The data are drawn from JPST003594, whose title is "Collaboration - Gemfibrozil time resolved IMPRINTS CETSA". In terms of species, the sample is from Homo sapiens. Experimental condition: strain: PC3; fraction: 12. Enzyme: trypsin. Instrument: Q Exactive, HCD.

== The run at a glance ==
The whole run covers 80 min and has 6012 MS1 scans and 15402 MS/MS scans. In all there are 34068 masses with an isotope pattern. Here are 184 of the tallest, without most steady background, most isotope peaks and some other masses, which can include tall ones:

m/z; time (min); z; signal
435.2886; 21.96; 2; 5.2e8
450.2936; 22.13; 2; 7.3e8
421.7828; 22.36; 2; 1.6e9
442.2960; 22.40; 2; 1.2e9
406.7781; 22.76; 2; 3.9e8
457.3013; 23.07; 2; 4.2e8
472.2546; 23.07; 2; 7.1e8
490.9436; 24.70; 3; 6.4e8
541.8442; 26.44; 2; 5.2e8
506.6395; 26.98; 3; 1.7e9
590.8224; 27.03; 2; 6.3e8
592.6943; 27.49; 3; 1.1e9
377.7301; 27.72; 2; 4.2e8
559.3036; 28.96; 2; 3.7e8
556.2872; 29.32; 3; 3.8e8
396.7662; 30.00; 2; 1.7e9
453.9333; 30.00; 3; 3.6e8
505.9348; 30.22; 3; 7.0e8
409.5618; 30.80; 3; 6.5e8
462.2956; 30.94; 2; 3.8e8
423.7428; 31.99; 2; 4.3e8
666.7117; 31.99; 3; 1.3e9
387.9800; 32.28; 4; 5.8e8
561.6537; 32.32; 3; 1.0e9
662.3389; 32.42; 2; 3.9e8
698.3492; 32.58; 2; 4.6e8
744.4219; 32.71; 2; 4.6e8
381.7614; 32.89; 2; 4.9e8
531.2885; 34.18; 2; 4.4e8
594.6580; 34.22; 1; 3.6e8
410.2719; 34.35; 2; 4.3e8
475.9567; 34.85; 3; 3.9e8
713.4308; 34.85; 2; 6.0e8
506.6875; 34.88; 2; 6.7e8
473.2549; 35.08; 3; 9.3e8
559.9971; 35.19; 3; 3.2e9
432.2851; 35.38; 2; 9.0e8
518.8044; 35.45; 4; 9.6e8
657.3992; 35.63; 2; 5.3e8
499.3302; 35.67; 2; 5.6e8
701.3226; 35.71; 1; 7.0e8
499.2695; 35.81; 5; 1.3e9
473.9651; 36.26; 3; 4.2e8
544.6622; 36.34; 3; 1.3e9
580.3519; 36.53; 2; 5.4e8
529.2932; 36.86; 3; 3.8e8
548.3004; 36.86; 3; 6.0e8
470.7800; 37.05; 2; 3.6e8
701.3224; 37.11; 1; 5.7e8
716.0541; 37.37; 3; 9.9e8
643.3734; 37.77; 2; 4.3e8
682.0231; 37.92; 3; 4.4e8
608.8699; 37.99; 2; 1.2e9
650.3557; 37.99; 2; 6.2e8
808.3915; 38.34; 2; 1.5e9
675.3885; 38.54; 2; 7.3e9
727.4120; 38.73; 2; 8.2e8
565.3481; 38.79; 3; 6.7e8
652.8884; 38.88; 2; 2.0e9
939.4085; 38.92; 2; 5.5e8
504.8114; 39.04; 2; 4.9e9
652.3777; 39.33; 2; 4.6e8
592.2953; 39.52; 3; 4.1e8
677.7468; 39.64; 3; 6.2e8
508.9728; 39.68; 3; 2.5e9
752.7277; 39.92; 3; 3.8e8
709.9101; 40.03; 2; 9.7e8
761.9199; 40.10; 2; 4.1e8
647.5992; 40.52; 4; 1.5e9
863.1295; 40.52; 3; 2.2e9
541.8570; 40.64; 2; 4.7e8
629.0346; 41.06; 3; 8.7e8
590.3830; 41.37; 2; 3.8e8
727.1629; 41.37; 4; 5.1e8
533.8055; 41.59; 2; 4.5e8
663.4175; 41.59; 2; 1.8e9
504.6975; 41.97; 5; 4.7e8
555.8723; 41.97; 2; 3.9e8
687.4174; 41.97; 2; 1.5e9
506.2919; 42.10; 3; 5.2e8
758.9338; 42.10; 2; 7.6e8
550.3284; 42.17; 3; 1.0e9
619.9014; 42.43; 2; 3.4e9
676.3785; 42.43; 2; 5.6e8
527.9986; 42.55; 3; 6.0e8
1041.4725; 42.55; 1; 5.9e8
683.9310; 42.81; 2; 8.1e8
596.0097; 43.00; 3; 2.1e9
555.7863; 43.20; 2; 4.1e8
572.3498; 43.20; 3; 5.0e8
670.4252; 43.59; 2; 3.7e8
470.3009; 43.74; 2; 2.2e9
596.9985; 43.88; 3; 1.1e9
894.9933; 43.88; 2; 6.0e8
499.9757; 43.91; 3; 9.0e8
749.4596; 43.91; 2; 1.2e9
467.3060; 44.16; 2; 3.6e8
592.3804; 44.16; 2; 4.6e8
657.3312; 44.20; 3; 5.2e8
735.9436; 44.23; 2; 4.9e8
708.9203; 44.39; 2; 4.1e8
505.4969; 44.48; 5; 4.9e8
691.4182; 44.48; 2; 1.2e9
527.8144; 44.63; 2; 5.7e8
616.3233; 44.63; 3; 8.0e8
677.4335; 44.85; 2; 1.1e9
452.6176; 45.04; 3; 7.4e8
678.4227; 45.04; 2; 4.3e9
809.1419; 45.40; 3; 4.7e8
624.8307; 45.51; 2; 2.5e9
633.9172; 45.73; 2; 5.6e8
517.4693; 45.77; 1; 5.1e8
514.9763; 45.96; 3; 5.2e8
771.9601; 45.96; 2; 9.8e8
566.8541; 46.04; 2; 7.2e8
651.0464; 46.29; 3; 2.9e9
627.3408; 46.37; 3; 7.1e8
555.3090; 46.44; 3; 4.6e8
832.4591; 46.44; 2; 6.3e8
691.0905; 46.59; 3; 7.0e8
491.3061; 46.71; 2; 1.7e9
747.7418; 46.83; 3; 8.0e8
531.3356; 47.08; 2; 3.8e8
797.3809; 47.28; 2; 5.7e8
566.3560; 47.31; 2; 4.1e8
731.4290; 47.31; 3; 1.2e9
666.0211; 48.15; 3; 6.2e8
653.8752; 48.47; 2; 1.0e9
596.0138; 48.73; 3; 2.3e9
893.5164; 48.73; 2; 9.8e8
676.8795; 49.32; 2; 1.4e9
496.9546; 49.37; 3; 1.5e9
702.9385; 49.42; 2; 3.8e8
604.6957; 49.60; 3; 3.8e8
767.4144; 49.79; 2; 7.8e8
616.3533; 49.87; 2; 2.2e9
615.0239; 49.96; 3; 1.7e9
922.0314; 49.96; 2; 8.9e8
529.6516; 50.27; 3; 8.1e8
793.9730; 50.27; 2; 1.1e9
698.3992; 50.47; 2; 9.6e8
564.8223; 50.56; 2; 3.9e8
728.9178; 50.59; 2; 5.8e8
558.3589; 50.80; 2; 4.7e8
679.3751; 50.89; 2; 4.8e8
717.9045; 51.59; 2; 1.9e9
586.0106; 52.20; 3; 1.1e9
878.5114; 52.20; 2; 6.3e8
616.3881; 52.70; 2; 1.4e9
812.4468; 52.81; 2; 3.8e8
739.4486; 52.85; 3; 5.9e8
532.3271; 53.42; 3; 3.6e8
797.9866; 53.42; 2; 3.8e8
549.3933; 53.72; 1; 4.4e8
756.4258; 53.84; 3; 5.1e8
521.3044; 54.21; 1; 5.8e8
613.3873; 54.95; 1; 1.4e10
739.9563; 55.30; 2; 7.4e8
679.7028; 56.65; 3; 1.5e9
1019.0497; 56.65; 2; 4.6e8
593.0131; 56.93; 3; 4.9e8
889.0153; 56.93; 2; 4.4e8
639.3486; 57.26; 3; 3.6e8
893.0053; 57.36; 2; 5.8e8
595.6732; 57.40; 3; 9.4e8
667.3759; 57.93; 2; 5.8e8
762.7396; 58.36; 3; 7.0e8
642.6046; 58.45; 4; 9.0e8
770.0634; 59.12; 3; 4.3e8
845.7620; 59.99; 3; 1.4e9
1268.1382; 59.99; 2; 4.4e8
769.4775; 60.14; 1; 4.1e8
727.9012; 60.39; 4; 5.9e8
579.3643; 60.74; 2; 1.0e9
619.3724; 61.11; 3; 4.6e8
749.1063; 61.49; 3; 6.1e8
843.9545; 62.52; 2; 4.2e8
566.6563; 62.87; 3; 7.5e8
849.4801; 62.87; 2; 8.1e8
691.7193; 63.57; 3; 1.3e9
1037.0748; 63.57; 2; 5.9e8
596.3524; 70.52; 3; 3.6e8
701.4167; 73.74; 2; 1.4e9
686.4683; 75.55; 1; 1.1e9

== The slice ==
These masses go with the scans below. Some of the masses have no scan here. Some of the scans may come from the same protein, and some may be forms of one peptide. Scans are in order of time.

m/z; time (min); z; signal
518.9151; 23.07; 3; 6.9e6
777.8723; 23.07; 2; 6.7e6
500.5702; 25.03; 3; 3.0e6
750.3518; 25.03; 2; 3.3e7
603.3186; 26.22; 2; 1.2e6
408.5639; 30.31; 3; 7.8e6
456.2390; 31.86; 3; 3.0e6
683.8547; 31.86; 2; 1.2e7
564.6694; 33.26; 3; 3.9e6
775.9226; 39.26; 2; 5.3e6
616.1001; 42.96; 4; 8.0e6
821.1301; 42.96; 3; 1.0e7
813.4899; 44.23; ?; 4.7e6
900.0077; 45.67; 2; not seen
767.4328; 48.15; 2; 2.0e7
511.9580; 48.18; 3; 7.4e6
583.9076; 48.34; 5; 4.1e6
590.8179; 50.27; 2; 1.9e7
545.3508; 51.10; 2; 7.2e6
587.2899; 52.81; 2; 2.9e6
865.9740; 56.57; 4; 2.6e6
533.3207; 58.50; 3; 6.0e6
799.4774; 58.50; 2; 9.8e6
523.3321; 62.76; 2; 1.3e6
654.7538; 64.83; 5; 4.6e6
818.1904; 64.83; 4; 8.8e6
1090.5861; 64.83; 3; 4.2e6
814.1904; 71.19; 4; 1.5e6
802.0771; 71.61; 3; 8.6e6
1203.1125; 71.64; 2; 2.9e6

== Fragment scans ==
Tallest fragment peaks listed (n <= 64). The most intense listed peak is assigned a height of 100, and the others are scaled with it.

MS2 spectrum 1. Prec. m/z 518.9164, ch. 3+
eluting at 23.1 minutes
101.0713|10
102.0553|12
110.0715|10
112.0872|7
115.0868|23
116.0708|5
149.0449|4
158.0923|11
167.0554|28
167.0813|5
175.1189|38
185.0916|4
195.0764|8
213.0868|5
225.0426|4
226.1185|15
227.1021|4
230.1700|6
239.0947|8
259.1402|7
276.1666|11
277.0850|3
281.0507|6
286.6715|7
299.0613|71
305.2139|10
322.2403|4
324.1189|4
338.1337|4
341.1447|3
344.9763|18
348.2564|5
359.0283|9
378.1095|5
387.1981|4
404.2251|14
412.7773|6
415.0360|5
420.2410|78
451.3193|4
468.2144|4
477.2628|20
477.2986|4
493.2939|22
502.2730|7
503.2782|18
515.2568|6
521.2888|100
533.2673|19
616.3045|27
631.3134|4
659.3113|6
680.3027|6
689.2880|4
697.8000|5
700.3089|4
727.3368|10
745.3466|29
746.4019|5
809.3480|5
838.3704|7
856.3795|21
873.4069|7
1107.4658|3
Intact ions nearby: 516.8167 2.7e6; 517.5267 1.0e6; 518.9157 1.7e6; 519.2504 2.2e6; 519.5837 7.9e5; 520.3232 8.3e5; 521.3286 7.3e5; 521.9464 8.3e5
What each peak is: imm(Q) at 101.0713, imm(E) at 102.0553, imm(R-NH3) at 112.0872, y1-NH3+ at 158.0923, y1+ at 175.1189, internal PQ at 226.1185, y2-NH3+ at 259.1402, y2+ at 276.1666, internal EM[+15.9949] at 277.0850, cleaved tag at 305.2139, y3-NH3+ at 387.1981, y3+ at 404.2251, b1+ at 420.2410, a2+ at 493.2939, b2-H2O+ at 503.2782, y4-H2O+ at 515.2568, b2+ at 521.2888, y4+ at 533.2673, y5-CH4SO+ at 616.3045, y5+ at 680.3027, y6-CH4SO+ at 745.3466, b4+ at 746.4019, y6+ at 809.3480, y7-CH4SO+ at 873.4069
Putative peptide: [+304.2071]-DTPQEM[+15.9949]EQTR - very strong
From: Cullin-2 (CUL2, Q13617)

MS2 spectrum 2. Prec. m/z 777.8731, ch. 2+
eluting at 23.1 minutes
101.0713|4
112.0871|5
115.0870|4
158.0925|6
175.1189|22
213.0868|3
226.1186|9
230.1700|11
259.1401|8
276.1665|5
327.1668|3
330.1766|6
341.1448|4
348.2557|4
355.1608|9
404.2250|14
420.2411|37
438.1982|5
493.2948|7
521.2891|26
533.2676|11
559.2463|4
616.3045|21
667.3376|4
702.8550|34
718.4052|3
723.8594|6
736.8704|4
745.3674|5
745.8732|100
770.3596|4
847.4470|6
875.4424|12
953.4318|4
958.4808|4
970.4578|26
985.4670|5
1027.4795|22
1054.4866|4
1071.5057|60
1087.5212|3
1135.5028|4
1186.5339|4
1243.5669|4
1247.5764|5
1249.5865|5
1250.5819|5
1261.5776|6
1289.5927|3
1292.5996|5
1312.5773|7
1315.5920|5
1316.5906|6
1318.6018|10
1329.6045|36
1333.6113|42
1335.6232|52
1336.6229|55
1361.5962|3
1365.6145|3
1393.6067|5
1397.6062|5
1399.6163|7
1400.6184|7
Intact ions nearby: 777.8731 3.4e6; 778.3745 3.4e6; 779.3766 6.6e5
Same neutral mass as scan 1, at another charge and at about the same time. Shared peaks include scan 1's b1+, b2+, y1+, y2+, y3+ and y4+.
What each peak is: imm(Q) at 101.0713, imm(R-NH3) at 112.0871, y1-NH3+ at 158.0925, y1+ at 175.1189, y2-NH3+ at 259.1401, y2+ at 276.1665, y3+ at 404.2250, b1+ at 420.2411, a2+ at 493.2948, b2+ at 521.2891, y4+ at 533.2676, y9-H2O++ at 559.2463, y5-CH4SO+ at 616.3045, p-CH4SO++ at 745.8732, a5+ at 847.4470, b5+ at 875.4424, b6-CH4SO+ at 958.4808, y8-CH4SO+ at 970.4578, y9-CH4SO+ at 1071.5057, b7-CH4SO+ at 1087.5212, y9+ at 1135.5028, b8-H2O+ at 1261.5776
Putative peptide: [+304.2071]-DTPQEM[+15.9949]EQTR - very strong
From: Cullin-2 (CUL2, Q13617)

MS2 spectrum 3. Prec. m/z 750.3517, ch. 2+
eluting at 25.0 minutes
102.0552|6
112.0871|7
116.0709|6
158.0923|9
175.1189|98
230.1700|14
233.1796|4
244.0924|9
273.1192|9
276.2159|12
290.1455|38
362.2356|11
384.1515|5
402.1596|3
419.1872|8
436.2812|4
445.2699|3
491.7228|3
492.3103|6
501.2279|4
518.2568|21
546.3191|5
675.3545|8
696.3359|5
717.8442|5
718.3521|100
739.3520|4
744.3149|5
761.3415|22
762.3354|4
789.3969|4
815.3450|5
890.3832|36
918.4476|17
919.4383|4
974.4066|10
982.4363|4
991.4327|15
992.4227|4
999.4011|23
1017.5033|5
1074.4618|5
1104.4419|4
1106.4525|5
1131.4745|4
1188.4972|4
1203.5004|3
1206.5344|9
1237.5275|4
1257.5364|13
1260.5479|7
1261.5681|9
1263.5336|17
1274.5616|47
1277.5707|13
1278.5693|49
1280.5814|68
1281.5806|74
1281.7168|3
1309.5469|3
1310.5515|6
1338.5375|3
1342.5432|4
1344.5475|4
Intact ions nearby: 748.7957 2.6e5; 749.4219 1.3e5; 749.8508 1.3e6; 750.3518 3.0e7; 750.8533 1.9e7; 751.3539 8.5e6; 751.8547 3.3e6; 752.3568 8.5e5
What each peak is: imm(E) at 102.0552, imm(R-NH3) at 112.0871, y1-NH3+ at 158.0923, y1+ at 175.1189, y2-NH3+ at 273.1192, y2+ at 290.1455, b1+ at 362.2356, y3-NH3+ at 402.1596, y3+ at 419.1872, b2-CH4SO+ at 445.2699, y4-NH3+ at 501.2279, y4+ at 518.2568, b3-CH4SO+ at 546.3191, p-CH4SO++ at 718.3521, y6-NH3+ at 744.3149, y6+ at 761.3415, y7+ at 890.3832, b6-CH4SO+ at 918.4476, y8-NH3+ at 974.4066, y8+ at 991.4327, y9-CH4SO+ at 1074.4618
Putative peptide: [+304.2071]-GM[+15.9949]TENEVEDR - very strong
From: Cullin-2 (CUL2, Q13617)

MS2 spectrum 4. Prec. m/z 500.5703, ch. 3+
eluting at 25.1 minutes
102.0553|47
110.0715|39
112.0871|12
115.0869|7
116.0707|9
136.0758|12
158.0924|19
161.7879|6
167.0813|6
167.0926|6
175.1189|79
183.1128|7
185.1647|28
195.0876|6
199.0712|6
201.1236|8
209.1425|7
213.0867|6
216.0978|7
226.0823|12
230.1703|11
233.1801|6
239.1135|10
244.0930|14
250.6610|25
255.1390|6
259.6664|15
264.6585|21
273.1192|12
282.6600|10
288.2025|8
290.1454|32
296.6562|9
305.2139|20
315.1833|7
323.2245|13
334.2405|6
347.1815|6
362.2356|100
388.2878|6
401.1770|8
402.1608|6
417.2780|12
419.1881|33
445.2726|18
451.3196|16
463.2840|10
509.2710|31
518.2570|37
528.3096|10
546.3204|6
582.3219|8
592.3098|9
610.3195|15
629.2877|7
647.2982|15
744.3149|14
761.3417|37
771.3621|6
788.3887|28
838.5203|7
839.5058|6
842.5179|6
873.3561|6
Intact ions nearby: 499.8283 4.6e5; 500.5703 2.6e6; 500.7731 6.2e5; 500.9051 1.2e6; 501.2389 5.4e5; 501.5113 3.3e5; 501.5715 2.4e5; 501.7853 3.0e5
The same neutral mass as scan 3, at another charge and at about the same time. Recurring here: scan 3's b1+, y1+, y2+, y3+, y4+ and y6+.
What each peak is: imm(E) at 102.0553, imm(R-NH3) at 112.0871, y1-NH3+ at 158.0924, y1+ at 175.1189, internal EN-CO at 216.0978, internal EN-H2O at 226.0823, internal EN at 244.0930, y2-NH3+ at 273.1192, y2+ at 290.1454, cleaved tag at 305.2139, a1+ at 334.2405, b1+ at 362.2356, y3-H2O+ at 401.1770, y3-NH3+ at 402.1608, y3+ at 419.1881, b2-CH4SO+ at 445.2726, b2+ at 509.2710, y4+ at 518.2570, b3-CH4SO+ at 546.3204, a3+ at 582.3219, b3-H2O+ at 592.3098, b3+ at 610.3195, y5-H2O+ at 629.2877, y5+ at 647.2982, y6-NH3+ at 744.3149, y6+ at 761.3417, y7-NH3+ at 873.3561
Putative peptide: [+304.2071]-GM[+15.9949]TENEVEDR - very strong
From: Cullin-2 (CUL2, Q13617)

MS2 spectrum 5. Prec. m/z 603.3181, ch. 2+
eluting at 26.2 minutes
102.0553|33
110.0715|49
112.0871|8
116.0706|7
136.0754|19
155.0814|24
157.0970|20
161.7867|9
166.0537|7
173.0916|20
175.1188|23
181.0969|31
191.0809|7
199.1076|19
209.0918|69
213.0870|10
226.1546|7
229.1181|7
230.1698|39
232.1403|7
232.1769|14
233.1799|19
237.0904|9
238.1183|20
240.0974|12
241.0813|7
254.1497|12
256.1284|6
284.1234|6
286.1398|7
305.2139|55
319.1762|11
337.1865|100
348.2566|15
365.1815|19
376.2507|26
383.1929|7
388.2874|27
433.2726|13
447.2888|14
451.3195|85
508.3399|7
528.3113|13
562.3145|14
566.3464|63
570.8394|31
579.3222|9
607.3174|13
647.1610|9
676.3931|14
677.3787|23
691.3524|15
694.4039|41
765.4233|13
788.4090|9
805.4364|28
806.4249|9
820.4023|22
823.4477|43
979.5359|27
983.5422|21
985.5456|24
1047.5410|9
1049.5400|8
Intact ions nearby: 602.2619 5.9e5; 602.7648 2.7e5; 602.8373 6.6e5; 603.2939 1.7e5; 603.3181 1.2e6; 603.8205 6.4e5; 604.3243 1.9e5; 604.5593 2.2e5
What each peak is: a1+ at 102.0553, a2+ at 199.1076, b2-H2O+ at 209.0918, internal PGV at 254.1497, a3+ at 256.1284, b3+ at 284.1234, internal GVE at 286.1398, cleaved tag at 305.2139, b4-H2O+ at 365.1815, b4+ at 383.1929, y1+ at 451.3195, y2+ at 566.3464, y3-H2O+ at 676.3931, y3-NH3+ at 677.3787, y3+ at 694.4039, y4-H2O+ at 805.4364, y4-NH3+ at 806.4249, y4+ at 823.4477, y6+ at 979.5359
Putative peptide: EPGVEQDK[+304.2071] - very strong
From: Discoidin, CUB and LCCL domain-containing protein 2 (DCBLD2, Q96PD2)

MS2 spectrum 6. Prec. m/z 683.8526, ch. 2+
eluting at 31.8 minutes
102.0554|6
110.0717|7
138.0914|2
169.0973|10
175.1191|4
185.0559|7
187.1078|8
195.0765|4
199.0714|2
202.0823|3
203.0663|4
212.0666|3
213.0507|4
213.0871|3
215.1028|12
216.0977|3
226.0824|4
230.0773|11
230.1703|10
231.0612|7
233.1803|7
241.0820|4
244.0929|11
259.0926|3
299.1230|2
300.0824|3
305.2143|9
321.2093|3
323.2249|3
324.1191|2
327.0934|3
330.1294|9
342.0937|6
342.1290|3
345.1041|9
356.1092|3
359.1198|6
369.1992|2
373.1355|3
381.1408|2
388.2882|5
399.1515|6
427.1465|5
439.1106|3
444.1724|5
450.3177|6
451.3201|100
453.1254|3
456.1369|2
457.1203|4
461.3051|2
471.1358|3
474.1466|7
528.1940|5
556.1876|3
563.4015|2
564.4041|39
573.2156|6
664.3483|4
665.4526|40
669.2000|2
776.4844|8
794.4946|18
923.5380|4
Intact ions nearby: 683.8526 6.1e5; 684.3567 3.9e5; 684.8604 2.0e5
What each peak is: imm(E) at 102.0554, a2+ at 187.1078, internal DN-CO at 202.0823, internal DD-CO at 203.0663, b2+ at 215.1028, internal NE-CO at 216.0977, internal NE-H2O at 226.0824, internal DN at 230.0773, internal DD at 231.0612, internal EE-H2O at 241.0820, internal NE at 244.0929, internal EE at 259.0926, cleaved tag at 305.2143, b3+ at 330.1294, internal DDN at 345.1041, internal DNE at 359.1198, internal NEE at 373.1355, b4-NH3+ at 427.1465, b4+ at 444.1724, y1+ at 451.3201, internal DDNE at 474.1466, b5-NH3+ at 556.1876, y2+ at 564.4041, b5+ at 573.2156, y3+ at 665.4526, y4-H2O+ at 776.4844, y4+ at 794.4946, y5+ at 923.5380
Putative peptide: VDDNEETIK[+304.2071] - very strong
From: Adenylate kinase isoenzyme 1 (AK1, P00568)

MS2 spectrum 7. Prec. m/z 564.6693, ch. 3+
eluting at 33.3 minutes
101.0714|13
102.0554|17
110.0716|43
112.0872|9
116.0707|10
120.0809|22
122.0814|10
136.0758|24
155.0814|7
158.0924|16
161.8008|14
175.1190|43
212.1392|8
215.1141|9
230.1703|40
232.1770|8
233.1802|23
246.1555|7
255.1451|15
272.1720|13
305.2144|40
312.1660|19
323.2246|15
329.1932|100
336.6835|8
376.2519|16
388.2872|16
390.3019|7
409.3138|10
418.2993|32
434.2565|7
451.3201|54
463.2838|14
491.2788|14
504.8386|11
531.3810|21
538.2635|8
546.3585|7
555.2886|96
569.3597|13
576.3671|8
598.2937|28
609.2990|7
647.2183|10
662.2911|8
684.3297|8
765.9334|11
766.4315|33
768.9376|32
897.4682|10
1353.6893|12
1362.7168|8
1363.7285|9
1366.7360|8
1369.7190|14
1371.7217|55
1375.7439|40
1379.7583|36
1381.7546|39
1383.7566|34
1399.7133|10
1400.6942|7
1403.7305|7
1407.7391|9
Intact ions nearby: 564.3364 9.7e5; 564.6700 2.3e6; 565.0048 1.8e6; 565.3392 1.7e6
What each peak is: imm(E) at 102.0554, imm(R-NH3) at 112.0872, y1-NH3+ at 158.0924, y1+ at 175.1190, y2-NH3+ at 255.1451, y2+ at 272.1720, cleaved tag at 305.2144, y3-NH3+ at 312.1660, y3+ at 329.1932, b1+ at 376.2519, b2+ at 463.2838, b4++ at 504.8386, y5-NH3+ at 538.2635, y5+ at 555.2886, b5++ at 569.3597, b3+ at 576.3671, y6+ at 684.3297
Putative peptide: [+304.2071]-ASLK[+304.2071]EPEGPR - very strong
From: Probable cysteine--tRNA ligase, mitochondrial (CARS2, Q9HA77)

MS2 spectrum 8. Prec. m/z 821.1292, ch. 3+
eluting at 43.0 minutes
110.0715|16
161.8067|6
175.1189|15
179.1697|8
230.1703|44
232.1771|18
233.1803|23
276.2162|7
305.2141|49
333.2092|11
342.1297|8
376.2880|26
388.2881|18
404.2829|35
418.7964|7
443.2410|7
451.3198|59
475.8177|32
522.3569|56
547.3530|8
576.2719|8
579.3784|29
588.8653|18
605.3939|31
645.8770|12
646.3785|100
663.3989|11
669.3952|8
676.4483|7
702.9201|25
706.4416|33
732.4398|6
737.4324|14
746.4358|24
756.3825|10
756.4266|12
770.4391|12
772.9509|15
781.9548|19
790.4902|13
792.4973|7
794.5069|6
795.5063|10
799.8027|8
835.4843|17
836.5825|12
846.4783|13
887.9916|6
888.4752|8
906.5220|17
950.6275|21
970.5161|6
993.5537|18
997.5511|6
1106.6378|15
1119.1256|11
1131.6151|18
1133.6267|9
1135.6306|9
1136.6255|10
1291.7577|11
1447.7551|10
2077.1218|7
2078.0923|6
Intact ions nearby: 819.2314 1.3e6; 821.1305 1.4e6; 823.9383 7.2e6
What each peak is: cleaved tag at 305.2141, internal PED at 342.1297, a1+ at 376.2880, b1+ at 404.2829, b2++ at 418.7964, y1+ at 451.3198, b3++ at 475.8177, y2+ at 522.3569, internal K[+304.2071]N at 547.3530, b5++ at 588.8653, y3-CH4SO+ at 605.3939, b6++ at 646.3785, y3+ at 669.3952, b7++ at 702.9201, y4-CH4SO+ at 706.4416, b8-H2O++ at 737.4324, b8++ at 746.4358, y11++ at 756.3825, y4+ at 770.4391, b9-H2O++ at 772.9509, b9++ at 781.9548, p-CH4SO+++ at 799.8027, y5-CH4SO+ at 835.4843, b2+ at 836.5825, b10++ at 846.4783, b11-H2O++ at 887.9916, y6-CH4SO+ at 906.5220, b3+ at 950.6275, y6+ at 970.5161, y7-CH4SO+ at 993.5537, y8-CH4SO+ at 1106.6378, b6+ at 1291.7577, y11-CH4SO+ at 1447.7551
Putative peptide: [+304.2071]-VK[+304.2071]NPEDLSAETM[+15.9949]AK[+304.2071] - very strong
From: Protein phosphatase methylesterase 1 (PPME1, Q9Y570)

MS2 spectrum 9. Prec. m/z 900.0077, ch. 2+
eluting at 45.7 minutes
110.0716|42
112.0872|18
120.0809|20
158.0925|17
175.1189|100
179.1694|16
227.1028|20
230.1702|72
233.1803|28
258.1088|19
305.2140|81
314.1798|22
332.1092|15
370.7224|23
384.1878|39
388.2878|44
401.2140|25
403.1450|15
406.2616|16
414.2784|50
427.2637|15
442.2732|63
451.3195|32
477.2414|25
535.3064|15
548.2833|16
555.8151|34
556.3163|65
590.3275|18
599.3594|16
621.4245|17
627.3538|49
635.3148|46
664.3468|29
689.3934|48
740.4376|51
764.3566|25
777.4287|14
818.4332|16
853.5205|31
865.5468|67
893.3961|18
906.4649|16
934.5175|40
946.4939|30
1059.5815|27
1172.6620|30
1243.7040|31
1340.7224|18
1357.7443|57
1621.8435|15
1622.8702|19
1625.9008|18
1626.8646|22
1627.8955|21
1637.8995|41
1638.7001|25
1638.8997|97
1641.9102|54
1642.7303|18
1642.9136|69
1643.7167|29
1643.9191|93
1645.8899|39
What each peak is: imm(H) at 110.0716, imm(R-NH3) at 112.0872, y1-NH3+ at 158.0925, y1+ at 175.1189, cleaved tag at 305.2140, a1+ at 414.2784, b1+ at 442.2732, y4+ at 477.2414, b7++ at 555.8151, b2+ at 556.3163, y5+ at 590.3275, a3+ at 599.3594, b3+ at 627.3538, y6+ at 689.3934, b4+ at 740.4376, y7+ at 818.4332, b5+ at 853.5205, y8+ at 946.4939, y9+ at 1059.5815, y10+ at 1172.6620, y11+ at 1243.7040, y12-NH3+ at 1340.7224, y12+ at 1357.7443
Putative peptide: [+304.2071]-HNALIQEVISQSR - very strong
From: Cullin-2 (CUL2, Q13617)
Likely interfering peptide: [+304.2071]-TEELEEESFPER (2+, m/z 899.94): y3+ at 401.2140, b2+ at 535.3064, y4+ at 548.2833, y5+ at 635.3148, b3+ at 664.3468, y6+ at 764.3566, b4+ at 777.4287, y7+ at 893.3961

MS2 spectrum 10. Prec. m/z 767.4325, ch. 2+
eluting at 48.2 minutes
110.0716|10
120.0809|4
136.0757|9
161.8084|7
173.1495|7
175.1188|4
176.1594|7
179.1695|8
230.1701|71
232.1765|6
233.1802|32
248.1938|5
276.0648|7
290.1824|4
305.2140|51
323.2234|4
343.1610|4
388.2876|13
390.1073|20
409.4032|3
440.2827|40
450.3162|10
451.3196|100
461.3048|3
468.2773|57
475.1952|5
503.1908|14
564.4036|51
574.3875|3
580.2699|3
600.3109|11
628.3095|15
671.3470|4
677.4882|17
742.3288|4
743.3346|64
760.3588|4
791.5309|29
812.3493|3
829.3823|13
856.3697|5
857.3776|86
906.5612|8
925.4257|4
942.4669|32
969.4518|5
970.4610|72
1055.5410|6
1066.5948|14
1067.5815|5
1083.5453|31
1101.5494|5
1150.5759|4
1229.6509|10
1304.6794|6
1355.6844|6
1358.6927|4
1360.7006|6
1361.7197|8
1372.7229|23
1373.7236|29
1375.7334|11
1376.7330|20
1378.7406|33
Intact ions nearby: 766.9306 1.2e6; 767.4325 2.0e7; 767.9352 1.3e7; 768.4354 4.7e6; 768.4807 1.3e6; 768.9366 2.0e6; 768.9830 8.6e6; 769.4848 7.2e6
What each peak is: imm(Y) at 136.0757, internal C[+57.0215]D at 276.0648, cleaved tag at 305.2140, internal DNL at 343.1610, internal C[+57.0215]DN at 390.1073, a1+ at 440.2827, y1+ at 451.3196, b1+ at 468.2773, internal C[+57.0215]DNL at 503.1908, y2+ at 564.4036, a2+ at 600.3109, b2+ at 628.3095, y3+ at 677.4882, b3+ at 743.3346, y4+ at 791.5309, a4+ at 829.3823, b4+ at 857.3776, y5+ at 906.5612, a5+ at 942.4669, b5+ at 970.4610, y6+ at 1066.5948, b6+ at 1083.5453
Putative peptide: [+304.2071]-YC[+57.0215]DNLLK[+304.2071] - very strong
From: Cullin-2 (CUL2, Q13617)

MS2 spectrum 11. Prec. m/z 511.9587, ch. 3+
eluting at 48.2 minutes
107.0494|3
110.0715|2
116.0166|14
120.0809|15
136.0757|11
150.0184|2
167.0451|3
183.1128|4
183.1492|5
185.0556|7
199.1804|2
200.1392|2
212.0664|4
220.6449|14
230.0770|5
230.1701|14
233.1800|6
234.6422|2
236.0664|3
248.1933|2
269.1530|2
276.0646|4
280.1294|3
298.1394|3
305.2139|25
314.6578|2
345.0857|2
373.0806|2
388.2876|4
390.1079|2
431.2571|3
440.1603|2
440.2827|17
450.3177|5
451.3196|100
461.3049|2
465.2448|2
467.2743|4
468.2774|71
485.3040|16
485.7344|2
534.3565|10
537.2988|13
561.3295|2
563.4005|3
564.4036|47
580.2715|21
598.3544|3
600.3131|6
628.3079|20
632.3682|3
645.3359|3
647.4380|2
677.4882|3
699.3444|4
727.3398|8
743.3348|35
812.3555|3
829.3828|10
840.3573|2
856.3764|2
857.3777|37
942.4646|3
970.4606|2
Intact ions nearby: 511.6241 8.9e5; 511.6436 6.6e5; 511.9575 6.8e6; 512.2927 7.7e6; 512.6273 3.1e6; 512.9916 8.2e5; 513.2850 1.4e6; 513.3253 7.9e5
The same neutral mass as scan 10, in a different charge state and at about the same time. Shared peaks include scan 10's b1+, b2+, b3+, b4+, b5+, y1+, y2+ and y3+.
What each peak is: imm(Y) at 136.0757, internal DN at 230.0770, internal C[+57.0215]D at 276.0646, cleaved tag at 305.2139, internal C[+57.0215]DN at 390.1079, a1+ at 440.2827, y1+ at 451.3196, b1+ at 468.2774, y2+ at 564.4036, a2+ at 600.3131, b2+ at 628.3079, y3+ at 677.4882, b3+ at 743.3348, a4+ at 829.3828, b4-NH3+ at 840.3573, b4+ at 857.3777, a5+ at 942.4646, b5+ at 970.4606
Putative peptide: [+304.2071]-YC[+57.0215]DNLLK[+304.2071] - very strong
From: Cullin-2 (CUL2, Q13617)

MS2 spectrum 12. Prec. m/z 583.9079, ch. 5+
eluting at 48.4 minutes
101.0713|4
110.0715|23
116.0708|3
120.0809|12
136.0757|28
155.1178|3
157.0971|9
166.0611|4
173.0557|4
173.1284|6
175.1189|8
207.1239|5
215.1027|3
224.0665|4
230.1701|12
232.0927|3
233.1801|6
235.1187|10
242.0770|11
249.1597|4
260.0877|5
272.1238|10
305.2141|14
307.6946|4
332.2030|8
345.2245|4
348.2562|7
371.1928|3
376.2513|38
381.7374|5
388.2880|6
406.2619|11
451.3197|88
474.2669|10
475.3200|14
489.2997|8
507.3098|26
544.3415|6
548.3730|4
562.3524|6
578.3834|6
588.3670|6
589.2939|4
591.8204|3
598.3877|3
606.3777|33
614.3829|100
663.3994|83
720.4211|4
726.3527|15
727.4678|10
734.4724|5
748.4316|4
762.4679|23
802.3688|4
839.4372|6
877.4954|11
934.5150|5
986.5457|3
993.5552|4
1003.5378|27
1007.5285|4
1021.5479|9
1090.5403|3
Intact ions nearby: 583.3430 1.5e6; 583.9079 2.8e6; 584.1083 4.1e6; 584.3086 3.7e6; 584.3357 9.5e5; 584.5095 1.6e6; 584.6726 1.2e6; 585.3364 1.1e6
What each peak is: imm(Q) at 101.0713, imm(H) at 110.0715, y1+ at 175.1189, cleaved tag at 305.2141, y3+ at 345.2245, a1+ at 348.2562, internal IQE at 371.1928, b1+ at 376.2513, y4+ at 474.2669, b2+ at 475.3200, b3-H2O+ at 544.3415, b3+ at 562.3524, y5+ at 589.2939, b4+ at 663.3994, b5+ at 720.4211, y6+ at 726.3527, y7+ at 839.4372, y9+ at 1090.5403
Putative peptide: [+304.2071]-AVSTGLPHM[+15.9949]IQELQNHIHDEGLR - very strong
From: Cullin-2 (CUL2, Q13617)
Likely interfering peptide: [+304.2071]-TTVGVDGSLYK[+304.2071] (3+, m/z 583.34): y1+ at 451.3197, b2+ at 507.3098, b3+ at 606.3777, y2+ at 614.3829, y3+ at 727.4678, b5+ at 762.4679, b6+ at 877.4954, b7+ at 934.5150, y6+ at 986.5457, b8+ at 1021.5479

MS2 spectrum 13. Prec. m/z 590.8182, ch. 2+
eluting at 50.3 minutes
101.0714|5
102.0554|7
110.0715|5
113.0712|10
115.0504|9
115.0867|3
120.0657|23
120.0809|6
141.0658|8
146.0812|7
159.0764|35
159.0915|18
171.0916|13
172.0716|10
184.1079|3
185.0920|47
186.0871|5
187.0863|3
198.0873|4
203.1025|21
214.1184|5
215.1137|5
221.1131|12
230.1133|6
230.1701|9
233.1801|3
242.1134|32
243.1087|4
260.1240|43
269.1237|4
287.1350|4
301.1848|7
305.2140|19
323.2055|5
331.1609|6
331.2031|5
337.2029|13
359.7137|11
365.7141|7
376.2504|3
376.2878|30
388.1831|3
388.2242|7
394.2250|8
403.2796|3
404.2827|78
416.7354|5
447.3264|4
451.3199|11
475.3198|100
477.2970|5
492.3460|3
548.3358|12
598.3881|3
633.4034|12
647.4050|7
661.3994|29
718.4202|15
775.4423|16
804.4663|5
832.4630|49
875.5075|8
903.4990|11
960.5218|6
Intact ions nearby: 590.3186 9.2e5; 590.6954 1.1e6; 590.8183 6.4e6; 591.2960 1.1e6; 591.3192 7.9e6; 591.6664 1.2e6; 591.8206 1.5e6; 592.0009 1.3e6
What each peak is: nothing assigned
Putative peptide: not identified

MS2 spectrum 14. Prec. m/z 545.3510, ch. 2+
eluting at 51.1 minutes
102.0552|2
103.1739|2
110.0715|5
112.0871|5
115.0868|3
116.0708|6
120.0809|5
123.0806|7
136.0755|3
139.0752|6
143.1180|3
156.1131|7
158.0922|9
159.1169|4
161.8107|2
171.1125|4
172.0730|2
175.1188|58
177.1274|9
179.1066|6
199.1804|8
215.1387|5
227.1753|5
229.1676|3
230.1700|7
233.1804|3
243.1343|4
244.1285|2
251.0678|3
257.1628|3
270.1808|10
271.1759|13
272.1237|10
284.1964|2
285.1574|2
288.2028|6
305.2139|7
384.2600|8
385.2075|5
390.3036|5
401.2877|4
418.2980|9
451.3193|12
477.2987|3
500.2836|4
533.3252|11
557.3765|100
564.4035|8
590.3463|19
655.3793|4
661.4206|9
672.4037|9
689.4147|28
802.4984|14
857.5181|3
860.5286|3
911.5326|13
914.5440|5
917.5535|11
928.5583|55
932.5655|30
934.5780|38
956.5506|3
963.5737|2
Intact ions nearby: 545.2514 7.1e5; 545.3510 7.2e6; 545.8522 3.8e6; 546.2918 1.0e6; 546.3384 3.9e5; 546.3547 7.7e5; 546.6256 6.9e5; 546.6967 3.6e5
What each peak is: imm(R-NH3) at 112.0871, y1-NH3+ at 158.0922, y1+ at 175.1188, internal LI-CO at 199.1804, internal LI at 227.1753, internal GVL at 270.1808, y2-NH3+ at 271.1759, internal DGV at 272.1237, y2+ at 288.2028, cleaved tag at 305.2139, y3-NH3+ at 384.2600, internal DGVL at 385.2075, a1+ at 390.3036, y3+ at 401.2877, b1+ at 418.2980, b2+ at 533.3252, y5+ at 557.3765, b3+ at 590.3463, y6-NH3+ at 655.3793, a4+ at 661.4206, y6+ at 672.4037, b4+ at 689.4147, b5+ at 802.4984
Putative peptide: [+304.2071]-IDGVLIR - very strong
From: TIP41-like protein (TIPRL, O75663)

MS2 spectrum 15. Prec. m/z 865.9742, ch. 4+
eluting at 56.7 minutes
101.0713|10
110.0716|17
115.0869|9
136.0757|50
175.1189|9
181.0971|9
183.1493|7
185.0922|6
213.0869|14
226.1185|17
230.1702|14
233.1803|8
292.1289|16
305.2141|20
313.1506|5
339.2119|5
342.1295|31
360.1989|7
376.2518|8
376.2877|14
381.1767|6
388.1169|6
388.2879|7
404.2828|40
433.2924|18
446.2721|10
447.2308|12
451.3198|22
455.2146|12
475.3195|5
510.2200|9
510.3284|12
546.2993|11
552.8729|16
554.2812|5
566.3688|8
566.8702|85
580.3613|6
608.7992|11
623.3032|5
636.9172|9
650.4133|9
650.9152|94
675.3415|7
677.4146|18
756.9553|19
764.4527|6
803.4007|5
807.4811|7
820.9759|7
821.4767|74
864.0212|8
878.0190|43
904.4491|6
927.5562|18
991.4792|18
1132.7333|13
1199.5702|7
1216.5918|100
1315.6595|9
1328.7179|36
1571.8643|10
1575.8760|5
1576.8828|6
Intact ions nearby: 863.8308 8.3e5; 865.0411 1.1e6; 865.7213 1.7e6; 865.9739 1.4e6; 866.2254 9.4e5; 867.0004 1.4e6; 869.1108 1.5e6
What each peak is: imm(Q) at 101.0713, imm(Y) at 136.0757, y1+ at 175.1189, internal PD-CO at 185.0922, internal PD at 213.0869, internal PQ at 226.1185, internal YQ at 292.1289, cleaved tag at 305.2141, internal PQS at 313.1506, internal PDE at 342.1295, y4+ at 360.1989, b1+ at 376.2518, internal PAPD at 381.1767, b3++ at 433.2924, y5+ at 447.2308, internal PDEL at 455.2146, internal PAPDE at 510.2200, b5++ at 510.3284, y6+ at 546.2993, internal PDELV at 554.2812, b6++ at 566.8702, y12++ at 608.7992, internal PAPDEL at 623.3032, b8++ at 650.9152, y7+ at 675.3415, b10++ at 756.9553, y8+ at 803.4007, b11++ at 821.4767, b12++ at 878.0190, y9+ at 904.4491, b13++ at 927.5562, y10+ at 991.4792, b6+ at 1132.7333, y12-NH3+ at 1199.5702, y12+ at 1216.5918, y13+ at 1315.6595
Putative peptide: [+304.2071]-AGK[+304.2071]PGLPAPDELVYQVPQSTQEVSGAGR selected as M+1 - very strong
From: Discoidin, CUB and LCCL domain-containing protein 2 (DCBLD2, Q96PD2)

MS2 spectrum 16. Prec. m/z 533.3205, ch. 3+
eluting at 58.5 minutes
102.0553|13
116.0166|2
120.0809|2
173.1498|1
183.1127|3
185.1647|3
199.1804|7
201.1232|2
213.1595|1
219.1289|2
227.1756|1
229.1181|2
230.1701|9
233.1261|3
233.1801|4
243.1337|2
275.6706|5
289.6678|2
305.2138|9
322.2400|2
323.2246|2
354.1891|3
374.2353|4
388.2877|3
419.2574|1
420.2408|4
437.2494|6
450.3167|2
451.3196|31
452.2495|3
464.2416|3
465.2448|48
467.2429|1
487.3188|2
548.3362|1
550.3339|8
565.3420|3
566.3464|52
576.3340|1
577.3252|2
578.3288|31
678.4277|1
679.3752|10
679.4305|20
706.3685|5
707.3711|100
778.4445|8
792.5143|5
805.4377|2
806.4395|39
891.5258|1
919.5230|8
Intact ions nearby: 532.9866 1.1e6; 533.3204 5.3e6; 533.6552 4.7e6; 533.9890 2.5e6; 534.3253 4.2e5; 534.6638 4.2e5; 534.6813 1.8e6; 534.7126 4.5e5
What each peak is: imm(E) at 102.0553, internal VL-CO at 185.1647, internal LI-CO at 199.1804, internal EV-CO at 201.1232, internal VL at 213.1595, internal LI at 227.1756, internal EV at 229.1181, internal IE at 243.1337, cleaved tag at 305.2138, a1+ at 437.2494, y1+ at 451.3196, b1+ at 465.2448, y2-H2O+ at 548.3362, a2+ at 550.3339, y2+ at 566.3464, b2+ at 578.3288, a3+ at 679.3752, y3+ at 679.4305, b3+ at 707.3711, a4+ at 778.4445, y4+ at 792.5143, b4+ at 806.4395, a5+ at 891.5258, b5+ at 919.5230
Putative peptide: [+304.2071]-C[+57.0215]IEVLIDK[+304.2071] - very strong
From: Cullin-2 (CUL2, Q13617)

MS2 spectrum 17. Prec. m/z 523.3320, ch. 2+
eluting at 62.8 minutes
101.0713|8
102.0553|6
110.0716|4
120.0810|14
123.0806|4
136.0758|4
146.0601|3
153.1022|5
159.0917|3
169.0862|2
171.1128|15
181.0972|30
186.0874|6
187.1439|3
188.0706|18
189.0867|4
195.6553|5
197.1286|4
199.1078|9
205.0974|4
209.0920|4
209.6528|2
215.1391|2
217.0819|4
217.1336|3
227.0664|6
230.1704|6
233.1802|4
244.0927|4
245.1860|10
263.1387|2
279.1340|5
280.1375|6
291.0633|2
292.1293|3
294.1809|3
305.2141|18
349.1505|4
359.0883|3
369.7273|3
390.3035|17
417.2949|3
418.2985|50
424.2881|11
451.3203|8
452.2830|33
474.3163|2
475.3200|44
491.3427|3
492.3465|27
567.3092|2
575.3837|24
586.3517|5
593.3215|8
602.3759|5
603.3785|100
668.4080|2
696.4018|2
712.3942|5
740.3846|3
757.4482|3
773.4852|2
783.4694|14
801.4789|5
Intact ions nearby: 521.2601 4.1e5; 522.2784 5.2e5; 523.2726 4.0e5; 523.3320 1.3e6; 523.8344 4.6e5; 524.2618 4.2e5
What each peak is: imm(Q) at 101.0713, internal PT-CO at 171.1128, internal PT-H2O at 181.0972, internal GQ at 186.0874, internal TL-CO at 187.1439, internal TL-H2O at 197.1286, internal PT at 199.1078, internal TL at 215.1391, y2+ at 245.1860, cleaved tag at 305.2141, a1+ at 390.3035, b1+ at 418.2985, b2+ at 475.3200, a3+ at 575.3837, b3-NH3+ at 586.3517, b3+ at 603.3785, a5+ at 773.4852, b5-H2O+ at 783.4694, b5+ at 801.4789
Putative peptide: [+304.2071]-IGQPTLL - moderate
From: Adenylate kinase isoenzyme 1 (AK1, P00568), if the peptide is right

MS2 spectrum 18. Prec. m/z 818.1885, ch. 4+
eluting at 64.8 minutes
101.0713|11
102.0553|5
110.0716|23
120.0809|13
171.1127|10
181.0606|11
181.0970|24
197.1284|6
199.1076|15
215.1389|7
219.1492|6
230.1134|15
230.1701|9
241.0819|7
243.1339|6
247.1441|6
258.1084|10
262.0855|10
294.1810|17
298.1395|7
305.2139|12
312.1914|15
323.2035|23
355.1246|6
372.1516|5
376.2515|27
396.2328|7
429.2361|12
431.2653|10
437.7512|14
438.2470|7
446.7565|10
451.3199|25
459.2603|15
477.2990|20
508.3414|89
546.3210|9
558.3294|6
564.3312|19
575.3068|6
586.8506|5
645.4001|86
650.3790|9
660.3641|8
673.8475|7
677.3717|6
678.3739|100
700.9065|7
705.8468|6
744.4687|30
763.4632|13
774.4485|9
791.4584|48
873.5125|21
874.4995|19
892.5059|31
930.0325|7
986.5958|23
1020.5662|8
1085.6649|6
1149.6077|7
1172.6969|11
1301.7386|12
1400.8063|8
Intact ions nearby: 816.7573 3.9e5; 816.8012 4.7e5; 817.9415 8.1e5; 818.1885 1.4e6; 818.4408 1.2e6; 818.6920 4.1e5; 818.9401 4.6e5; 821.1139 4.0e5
What each peak is: imm(Q) at 101.0713, imm(E) at 102.0553, imm(H) at 110.0716, imm(F) at 120.0809, internal PT-CO at 171.1127, internal PT-H2O at 181.0970, internal LT-H2O at 197.1284, internal PT at 199.1076, internal LT at 215.1389, internal FV-CO at 219.1492, internal TQ at 230.1134, internal LE at 243.1339, internal FV at 247.1441, internal QE at 258.1084, internal NM[+15.9949] at 262.0855, internal PTL-H2O at 294.1810, cleaved tag at 305.2139, internal PTL at 312.1914, y3++ at 323.2035, internal QEN at 372.1516, b1+ at 376.2515, internal ESVL at 429.2361, y1+ at 451.3199, internal PTLF at 459.2603, b2+ at 477.2990, y2+ at 508.3414, b3-H2O+ at 546.3210, internal PTLFV at 558.3294, b3+ at 564.3312, y8++ at 586.8506, y3+ at 645.4001, a4+ at 650.3790, b4-H2O+ at 660.3641, b4+ at 678.3739, y10++ at 700.9065, y4+ at 744.4687, a5+ at 763.4632, y11++ at 774.4485, b5+ at 791.4584, y5+ at 873.5125, b6-H2O+ at 874.4995, b6+ at 892.5059, y14++ at 930.0325, y6+ at 986.5958, b7+ at 1020.5662, y7+ at 1085.6649, b8+ at 1149.6077, y8+ at 1172.6969, y9+ at 1301.7386, y10+ at 1400.8063
Putative peptide: [+304.2071]-ATSNLTQENM[+15.9949]PTLFVESVLEVHGK[+304.2071] selected as M+1 - very strong
From: Cullin-2 (CUL2, Q13617)

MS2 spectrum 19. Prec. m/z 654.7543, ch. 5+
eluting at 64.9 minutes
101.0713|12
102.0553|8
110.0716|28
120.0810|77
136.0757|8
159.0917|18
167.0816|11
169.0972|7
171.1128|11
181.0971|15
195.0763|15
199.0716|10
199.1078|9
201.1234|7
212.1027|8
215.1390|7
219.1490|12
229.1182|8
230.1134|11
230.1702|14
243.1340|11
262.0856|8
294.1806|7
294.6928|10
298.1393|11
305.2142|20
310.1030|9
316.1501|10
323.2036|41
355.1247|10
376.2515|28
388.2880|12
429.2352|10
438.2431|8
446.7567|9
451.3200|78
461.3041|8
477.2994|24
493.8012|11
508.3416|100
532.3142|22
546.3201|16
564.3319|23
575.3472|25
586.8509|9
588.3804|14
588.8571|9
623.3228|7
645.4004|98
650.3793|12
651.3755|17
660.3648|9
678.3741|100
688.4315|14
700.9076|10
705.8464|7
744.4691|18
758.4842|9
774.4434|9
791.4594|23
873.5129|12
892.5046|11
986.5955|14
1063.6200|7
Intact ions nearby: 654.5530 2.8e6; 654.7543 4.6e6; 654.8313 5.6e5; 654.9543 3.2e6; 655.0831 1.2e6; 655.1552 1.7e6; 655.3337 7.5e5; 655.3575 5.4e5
What each peak is: imm(Q) at 101.0713, imm(E) at 102.0553, imm(H) at 110.0716, imm(F) at 120.0810, internal PT-CO at 171.1128, internal PT-H2O at 181.0971, internal PT at 199.1078, internal VE-CO at 201.1234, internal TQ-H2O at 212.1027, internal LT at 215.1390, internal VE at 229.1182, internal TQ at 230.1134, internal LE at 243.1340, internal NM[+15.9949] at 262.0856, internal VES-H2O at 298.1393, cleaved tag at 305.2142, internal VES at 316.1501, y3++ at 323.2036, b1+ at 376.2515, internal ESVL at 429.2352, y1+ at 451.3200, b2+ at 477.2994, y6++ at 493.8012, y2+ at 508.3416, b3-H2O+ at 546.3201, b3+ at 564.3319, y8++ at 586.8509, y3+ at 645.4004, a4+ at 650.3793, y9++ at 651.3755, b4-H2O+ at 660.3648, b4+ at 678.3741, y10++ at 700.9076, y4+ at 744.4691, y11++ at 774.4434, b5+ at 791.4594, y5+ at 873.5129, b6+ at 892.5046, y6+ at 986.5955
Putative peptide: [+304.2071]-ATSNLTQENM[+15.9949]PTLFVESVLEVHGK[+304.2071] selected as M+1 - very strong
From: Cullin-2 (CUL2, Q13617)

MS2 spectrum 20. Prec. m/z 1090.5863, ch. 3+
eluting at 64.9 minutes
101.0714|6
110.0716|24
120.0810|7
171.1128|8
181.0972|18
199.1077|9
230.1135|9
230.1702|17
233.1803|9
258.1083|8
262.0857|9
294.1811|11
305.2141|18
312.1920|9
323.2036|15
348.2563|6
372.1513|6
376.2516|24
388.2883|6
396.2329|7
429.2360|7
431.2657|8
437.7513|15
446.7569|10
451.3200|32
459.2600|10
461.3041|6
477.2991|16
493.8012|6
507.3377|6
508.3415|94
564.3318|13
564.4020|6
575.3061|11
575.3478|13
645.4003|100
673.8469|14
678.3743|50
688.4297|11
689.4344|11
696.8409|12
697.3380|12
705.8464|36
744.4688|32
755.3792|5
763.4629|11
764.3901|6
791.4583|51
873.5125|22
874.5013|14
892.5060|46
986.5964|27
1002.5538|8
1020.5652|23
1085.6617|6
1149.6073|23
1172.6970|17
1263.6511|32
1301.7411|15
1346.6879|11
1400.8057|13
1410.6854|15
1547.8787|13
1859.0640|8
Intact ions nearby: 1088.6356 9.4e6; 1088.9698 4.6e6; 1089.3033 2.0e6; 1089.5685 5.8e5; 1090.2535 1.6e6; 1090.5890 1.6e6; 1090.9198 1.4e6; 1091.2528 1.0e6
What each peak is: imm(Q) at 101.0714, imm(H) at 110.0716, imm(F) at 120.0810, internal PT-CO at 171.1128, internal PT-H2O at 181.0972, internal PT at 199.1077, internal TQ at 230.1135, internal QE at 258.1083, internal NM[+15.9949] at 262.0857, internal PTL-H2O at 294.1811, cleaved tag at 305.2141, internal PTL at 312.1920, y3++ at 323.2036, a1+ at 348.2563, internal QEN at 372.1513, b1+ at 376.2516, internal ESVL at 429.2360, y1+ at 451.3200, internal PTLF at 459.2600, b2+ at 477.2991, y6++ at 493.8012, y2+ at 508.3415, b3+ at 564.3318, y3+ at 645.4003, b4+ at 678.3743, y4+ at 744.4688, a5+ at 763.4629, b5+ at 791.4583, y5+ at 873.5125, b6-H2O+ at 874.5013, b6+ at 892.5060, y6+ at 986.5964, b7-H2O+ at 1002.5538, b7+ at 1020.5652, y7+ at 1085.6617, b8+ at 1149.6073, y8+ at 1172.6970, b9+ at 1263.6511, y9+ at 1301.7411, b10-CH4SO+ at 1346.6879, y10+ at 1400.8057, b10+ at 1410.6854, y11+ at 1547.8787, y14+ at 1859.0640
Putative peptide: [+304.2071]-ATSNLTQENM[+15.9949]PTLFVESVLEVHGK[+304.2071] selected as M+1 - very strong
From: Cullin-2 (CUL2, Q13617)

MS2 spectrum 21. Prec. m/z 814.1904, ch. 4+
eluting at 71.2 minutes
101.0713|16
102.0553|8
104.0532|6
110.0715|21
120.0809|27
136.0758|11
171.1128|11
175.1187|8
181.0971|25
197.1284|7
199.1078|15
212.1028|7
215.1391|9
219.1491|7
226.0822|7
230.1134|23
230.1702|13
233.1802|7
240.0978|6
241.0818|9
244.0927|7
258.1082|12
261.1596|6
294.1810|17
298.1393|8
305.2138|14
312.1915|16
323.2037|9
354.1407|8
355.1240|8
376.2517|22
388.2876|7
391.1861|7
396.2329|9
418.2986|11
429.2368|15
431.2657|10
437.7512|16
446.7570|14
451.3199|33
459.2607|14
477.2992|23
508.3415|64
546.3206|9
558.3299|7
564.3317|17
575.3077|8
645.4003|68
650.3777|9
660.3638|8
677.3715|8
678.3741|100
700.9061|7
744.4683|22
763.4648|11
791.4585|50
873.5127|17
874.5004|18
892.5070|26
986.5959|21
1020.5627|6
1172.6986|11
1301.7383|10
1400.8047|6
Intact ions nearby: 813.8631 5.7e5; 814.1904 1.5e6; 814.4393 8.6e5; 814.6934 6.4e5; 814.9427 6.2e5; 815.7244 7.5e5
What each peak is: imm(Q) at 101.0713, imm(E) at 102.0553, imm(M) at 104.0532, imm(H) at 110.0715, imm(F) at 120.0809, internal PT-CO at 171.1128, internal PT-H2O at 181.0971, internal LT-H2O at 197.1284, internal PT at 199.1078, internal TQ-H2O at 212.1028, internal LT at 215.1391, internal EN-H2O at 226.0822, internal TQ at 230.1134, internal QE-H2O at 240.0978, internal EN at 244.0927, internal QE at 258.1082, internal LF at 261.1596, internal PTL-H2O at 294.1810, cleaved tag at 305.2138, internal PTL at 312.1915, y3++ at 323.2037, b1+ at 376.2517, internal ESVL at 429.2368, y1+ at 451.3199, internal PTLF at 459.2607, b2+ at 477.2992, y2+ at 508.3415, b3-H2O+ at 546.3206, internal PTLFV at 558.3299, b3+ at 564.3317, y3+ at 645.4003, a4+ at 650.3777, b4-H2O+ at 660.3638, b4+ at 678.3741, y10++ at 700.9061, y4+ at 744.4683, a5+ at 763.4648, b5+ at 791.4585, y5+ at 873.5127, b6-H2O+ at 874.5004, b6+ at 892.5070, y6+ at 986.5959, b7+ at 1020.5627, y8+ at 1172.6986, y9+ at 1301.7383, y10+ at 1400.8047
Putative peptide: [+304.2071]-ATSNLTQENMPTLFVESVLEVHGK[+304.2071] selected as M+1 - strong
From: Cullin-2 (CUL2, Q13617)

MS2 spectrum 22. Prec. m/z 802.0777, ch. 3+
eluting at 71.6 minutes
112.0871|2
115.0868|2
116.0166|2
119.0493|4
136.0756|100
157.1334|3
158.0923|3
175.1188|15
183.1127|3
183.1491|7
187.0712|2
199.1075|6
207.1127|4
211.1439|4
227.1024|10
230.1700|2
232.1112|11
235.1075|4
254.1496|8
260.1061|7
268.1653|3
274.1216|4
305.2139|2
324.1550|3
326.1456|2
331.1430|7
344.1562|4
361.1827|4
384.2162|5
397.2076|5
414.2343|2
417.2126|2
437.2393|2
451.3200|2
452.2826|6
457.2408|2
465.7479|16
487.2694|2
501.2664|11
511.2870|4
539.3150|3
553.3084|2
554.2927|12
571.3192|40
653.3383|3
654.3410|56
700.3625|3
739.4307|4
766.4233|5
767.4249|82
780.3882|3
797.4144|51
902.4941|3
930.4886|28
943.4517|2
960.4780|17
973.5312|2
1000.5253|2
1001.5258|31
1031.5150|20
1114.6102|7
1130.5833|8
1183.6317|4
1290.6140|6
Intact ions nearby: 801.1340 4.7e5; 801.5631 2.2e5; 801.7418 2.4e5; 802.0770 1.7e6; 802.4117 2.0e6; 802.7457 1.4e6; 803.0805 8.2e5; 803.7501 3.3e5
What each peak is: imm(R-NH3) at 112.0871, imm(Y) at 136.0756, y1-NH3+ at 158.0923, y1+ at 175.1188, internal PL-CO at 183.1491, internal GE at 187.0712, internal PE-CO at 199.1075, internal YA-CO at 207.1127, internal PL at 211.1439, internal PE at 227.1024, internal C[+57.0215]V-CO at 232.1112, internal YA at 235.1075, internal C[+57.0215]V at 260.1061, internal PLG at 268.1653, internal LC[+57.0215] at 274.1216, cleaved tag at 305.2139, internal PEP at 324.1550, internal C[+57.0215]VA at 331.1430, y3-NH3+ at 344.1562, y3+ at 361.1827, internal EPLG at 397.2076, internal PEPL at 437.2393, b1+ at 452.2826, y4-NH3+ at 457.2408, b2+ at 539.3150, y5-H2O+ at 553.3084, y5-NH3+ at 554.2927, y5+ at 571.3192, b3+ at 654.3410, y6+ at 700.3625, a4+ at 739.4307, b4+ at 767.4249, y7-NH3+ at 780.3882, y7+ at 797.4144, a5+ at 902.4941, b5+ at 930.4886, y8-NH3+ at 943.4517, y8+ at 960.4780, a6+ at 973.5312, b6+ at 1001.5258, y9+ at 1031.5150, b7+ at 1114.6102, y10+ at 1130.5833, y11+ at 1290.6140
Putative peptide: [+304.2071]-FSDIYALC[+57.0215]VAYPEPLGER - very strong
From: Cullin-2 (CUL2, Q13617)

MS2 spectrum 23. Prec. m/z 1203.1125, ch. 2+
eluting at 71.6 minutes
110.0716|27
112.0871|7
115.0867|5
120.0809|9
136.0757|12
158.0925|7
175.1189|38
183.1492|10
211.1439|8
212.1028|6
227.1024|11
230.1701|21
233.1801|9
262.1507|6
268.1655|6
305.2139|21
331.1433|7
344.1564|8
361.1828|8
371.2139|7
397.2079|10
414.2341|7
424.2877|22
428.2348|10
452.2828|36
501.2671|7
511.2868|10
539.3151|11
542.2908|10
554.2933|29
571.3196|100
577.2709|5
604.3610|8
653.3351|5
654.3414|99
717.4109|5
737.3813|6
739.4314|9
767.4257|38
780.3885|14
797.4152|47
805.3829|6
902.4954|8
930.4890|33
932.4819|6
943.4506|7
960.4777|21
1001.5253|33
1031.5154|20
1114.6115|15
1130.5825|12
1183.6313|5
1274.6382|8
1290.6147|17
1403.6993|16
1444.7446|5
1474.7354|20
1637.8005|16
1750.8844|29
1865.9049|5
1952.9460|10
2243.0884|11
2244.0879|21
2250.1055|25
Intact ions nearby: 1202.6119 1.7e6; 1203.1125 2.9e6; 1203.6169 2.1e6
What each peak is: imm(R-NH3) at 112.0871, imm(F) at 120.0809, imm(Y) at 136.0757, y1-NH3+ at 158.0925, y1+ at 175.1189, internal PL-CO at 183.1492, internal PL at 211.1439, internal PE at 227.1024, internal PLG at 268.1655, cleaved tag at 305.2139, internal C[+57.0215]VA at 331.1433, y3-NH3+ at 344.1564, y3+ at 361.1828, internal EPLG at 397.2079, a1+ at 424.2877, b1+ at 452.2828, b2+ at 539.3151, y5-NH3+ at 554.2933, y5+ at 571.3196, b3+ at 654.3414, a4+ at 739.4314, b4+ at 767.4257, y7-NH3+ at 780.3885, y7+ at 797.4152, a5+ at 902.4954, b5+ at 930.4890, y8-NH3+ at 943.4506, y8+ at 960.4777, b6+ at 1001.5253, y9+ at 1031.5154, b7+ at 1114.6115, y10+ at 1130.5825, b8+ at 1274.6382, y11+ at 1290.6147, y12+ at 1403.6993, b10+ at 1444.7446, y13+ at 1474.7354, y14+ at 1637.8005, y15+ at 1750.8844, y16+ at 1865.9049, y17+ at 1952.9460
Putative peptide: [+304.2071]-FSDIYALC[+57.0215]VAYPEPLGER selected as M+1 - very strong
From: Cullin-2 (CUL2, Q13617)

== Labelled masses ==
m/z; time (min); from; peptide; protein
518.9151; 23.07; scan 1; [+304.2071]-DTPQEM[+15.9949]EQTR; CUL2
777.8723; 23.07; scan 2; [+304.2071]-DTPQEM[+15.9949]EQTR; CUL2
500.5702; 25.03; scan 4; [+304.2071]-GM[+15.9949]TENEVEDR; CUL2
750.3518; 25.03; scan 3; [+304.2071]-GM[+15.9949]TENEVEDR; CUL2
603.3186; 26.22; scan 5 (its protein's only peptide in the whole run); EPGVEQDK[+304.2071]; DCBLD2 (rests on one peptide)
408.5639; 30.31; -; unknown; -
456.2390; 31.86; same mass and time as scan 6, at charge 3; VDDNEETIK[+304.2071]; AK1
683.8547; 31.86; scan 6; VDDNEETIK[+304.2071]; AK1
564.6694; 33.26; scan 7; [+304.2071]-ASLK[+304.2071]EPEGPR; CARS2
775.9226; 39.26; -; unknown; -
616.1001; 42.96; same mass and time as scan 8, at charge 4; [+304.2071]-VK[+304.2071]NPEDLSAETM[+15.9949]AK[+304.2071]; PPME1
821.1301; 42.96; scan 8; [+304.2071]-VK[+304.2071]NPEDLSAETM[+15.9949]AK[+304.2071]; PPME1
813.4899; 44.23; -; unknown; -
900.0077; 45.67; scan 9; [+304.2071]-HNALIQEVISQSR; CUL2
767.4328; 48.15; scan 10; [+304.2071]-YC[+57.0215]DNLLK[+304.2071]; CUL2
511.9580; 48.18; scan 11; [+304.2071]-YC[+57.0215]DNLLK[+304.2071]; CUL2
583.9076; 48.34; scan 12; [+304.2071]-AVSTGLPHM[+15.9949]IQELQNHIHDEGLR; CUL2
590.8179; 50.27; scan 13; unknown; -
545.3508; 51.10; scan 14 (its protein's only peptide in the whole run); [+304.2071]-IDGVLIR; TIPRL (rests on one peptide)
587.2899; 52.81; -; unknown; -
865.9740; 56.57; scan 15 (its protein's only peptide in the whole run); [+304.2071]-AGK[+304.2071]PGLPAPDELVYQVPQSTQEVSGAGR selected as M+1; DCBLD2 (rests on one peptide)
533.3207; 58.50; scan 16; [+304.2071]-C[+57.0215]IEVLIDK[+304.2071]; CUL2
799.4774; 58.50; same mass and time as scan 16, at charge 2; [+304.2071]-C[+57.0215]IEVLIDK[+304.2071]; CUL2
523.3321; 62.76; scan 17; [+304.2071]-IGQPTLL (uncertain); AK1, if the peptide is right
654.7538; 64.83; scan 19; [+304.2071]-ATSNLTQENM[+15.9949]PTLFVESVLEVHGK[+304.2071] selected as M+1; CUL2
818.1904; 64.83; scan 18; [+304.2071]-ATSNLTQENM[+15.9949]PTLFVESVLEVHGK[+304.2071] selected as M+1; CUL2
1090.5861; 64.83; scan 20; [+304.2071]-ATSNLTQENM[+15.9949]PTLFVESVLEVHGK[+304.2071] selected as M+1; CUL2
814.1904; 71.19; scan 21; [+304.2071]-ATSNLTQENMPTLFVESVLEVHGK[+304.2071] selected as M+1; CUL2
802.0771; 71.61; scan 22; [+304.2071]-FSDIYALC[+57.0215]VAYPEPLGER; CUL2
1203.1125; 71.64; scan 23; [+304.2071]-FSDIYALC[+57.0215]VAYPEPLGER selected as M+1; CUL2

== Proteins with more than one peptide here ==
- Scans 1, 2, 3, 4, 9, 10, 11, 12, 16, 18, 19, 20, 21, 22 and 23: 8 peptides of Cullin-2 (CUL2, Q13617). These scans cover residues 39-56, 303-349, 394-400, 405-414, 660-669, 696-708 and 721-728 of its 745 residues.
- Scans 5 and 15: 2 peptides of Discoidin, CUB and LCCL domain-containing protein 2 (DCBLD2, Q96PD2). These scans cover residues 397-404 and 737-764 of its 775 residues.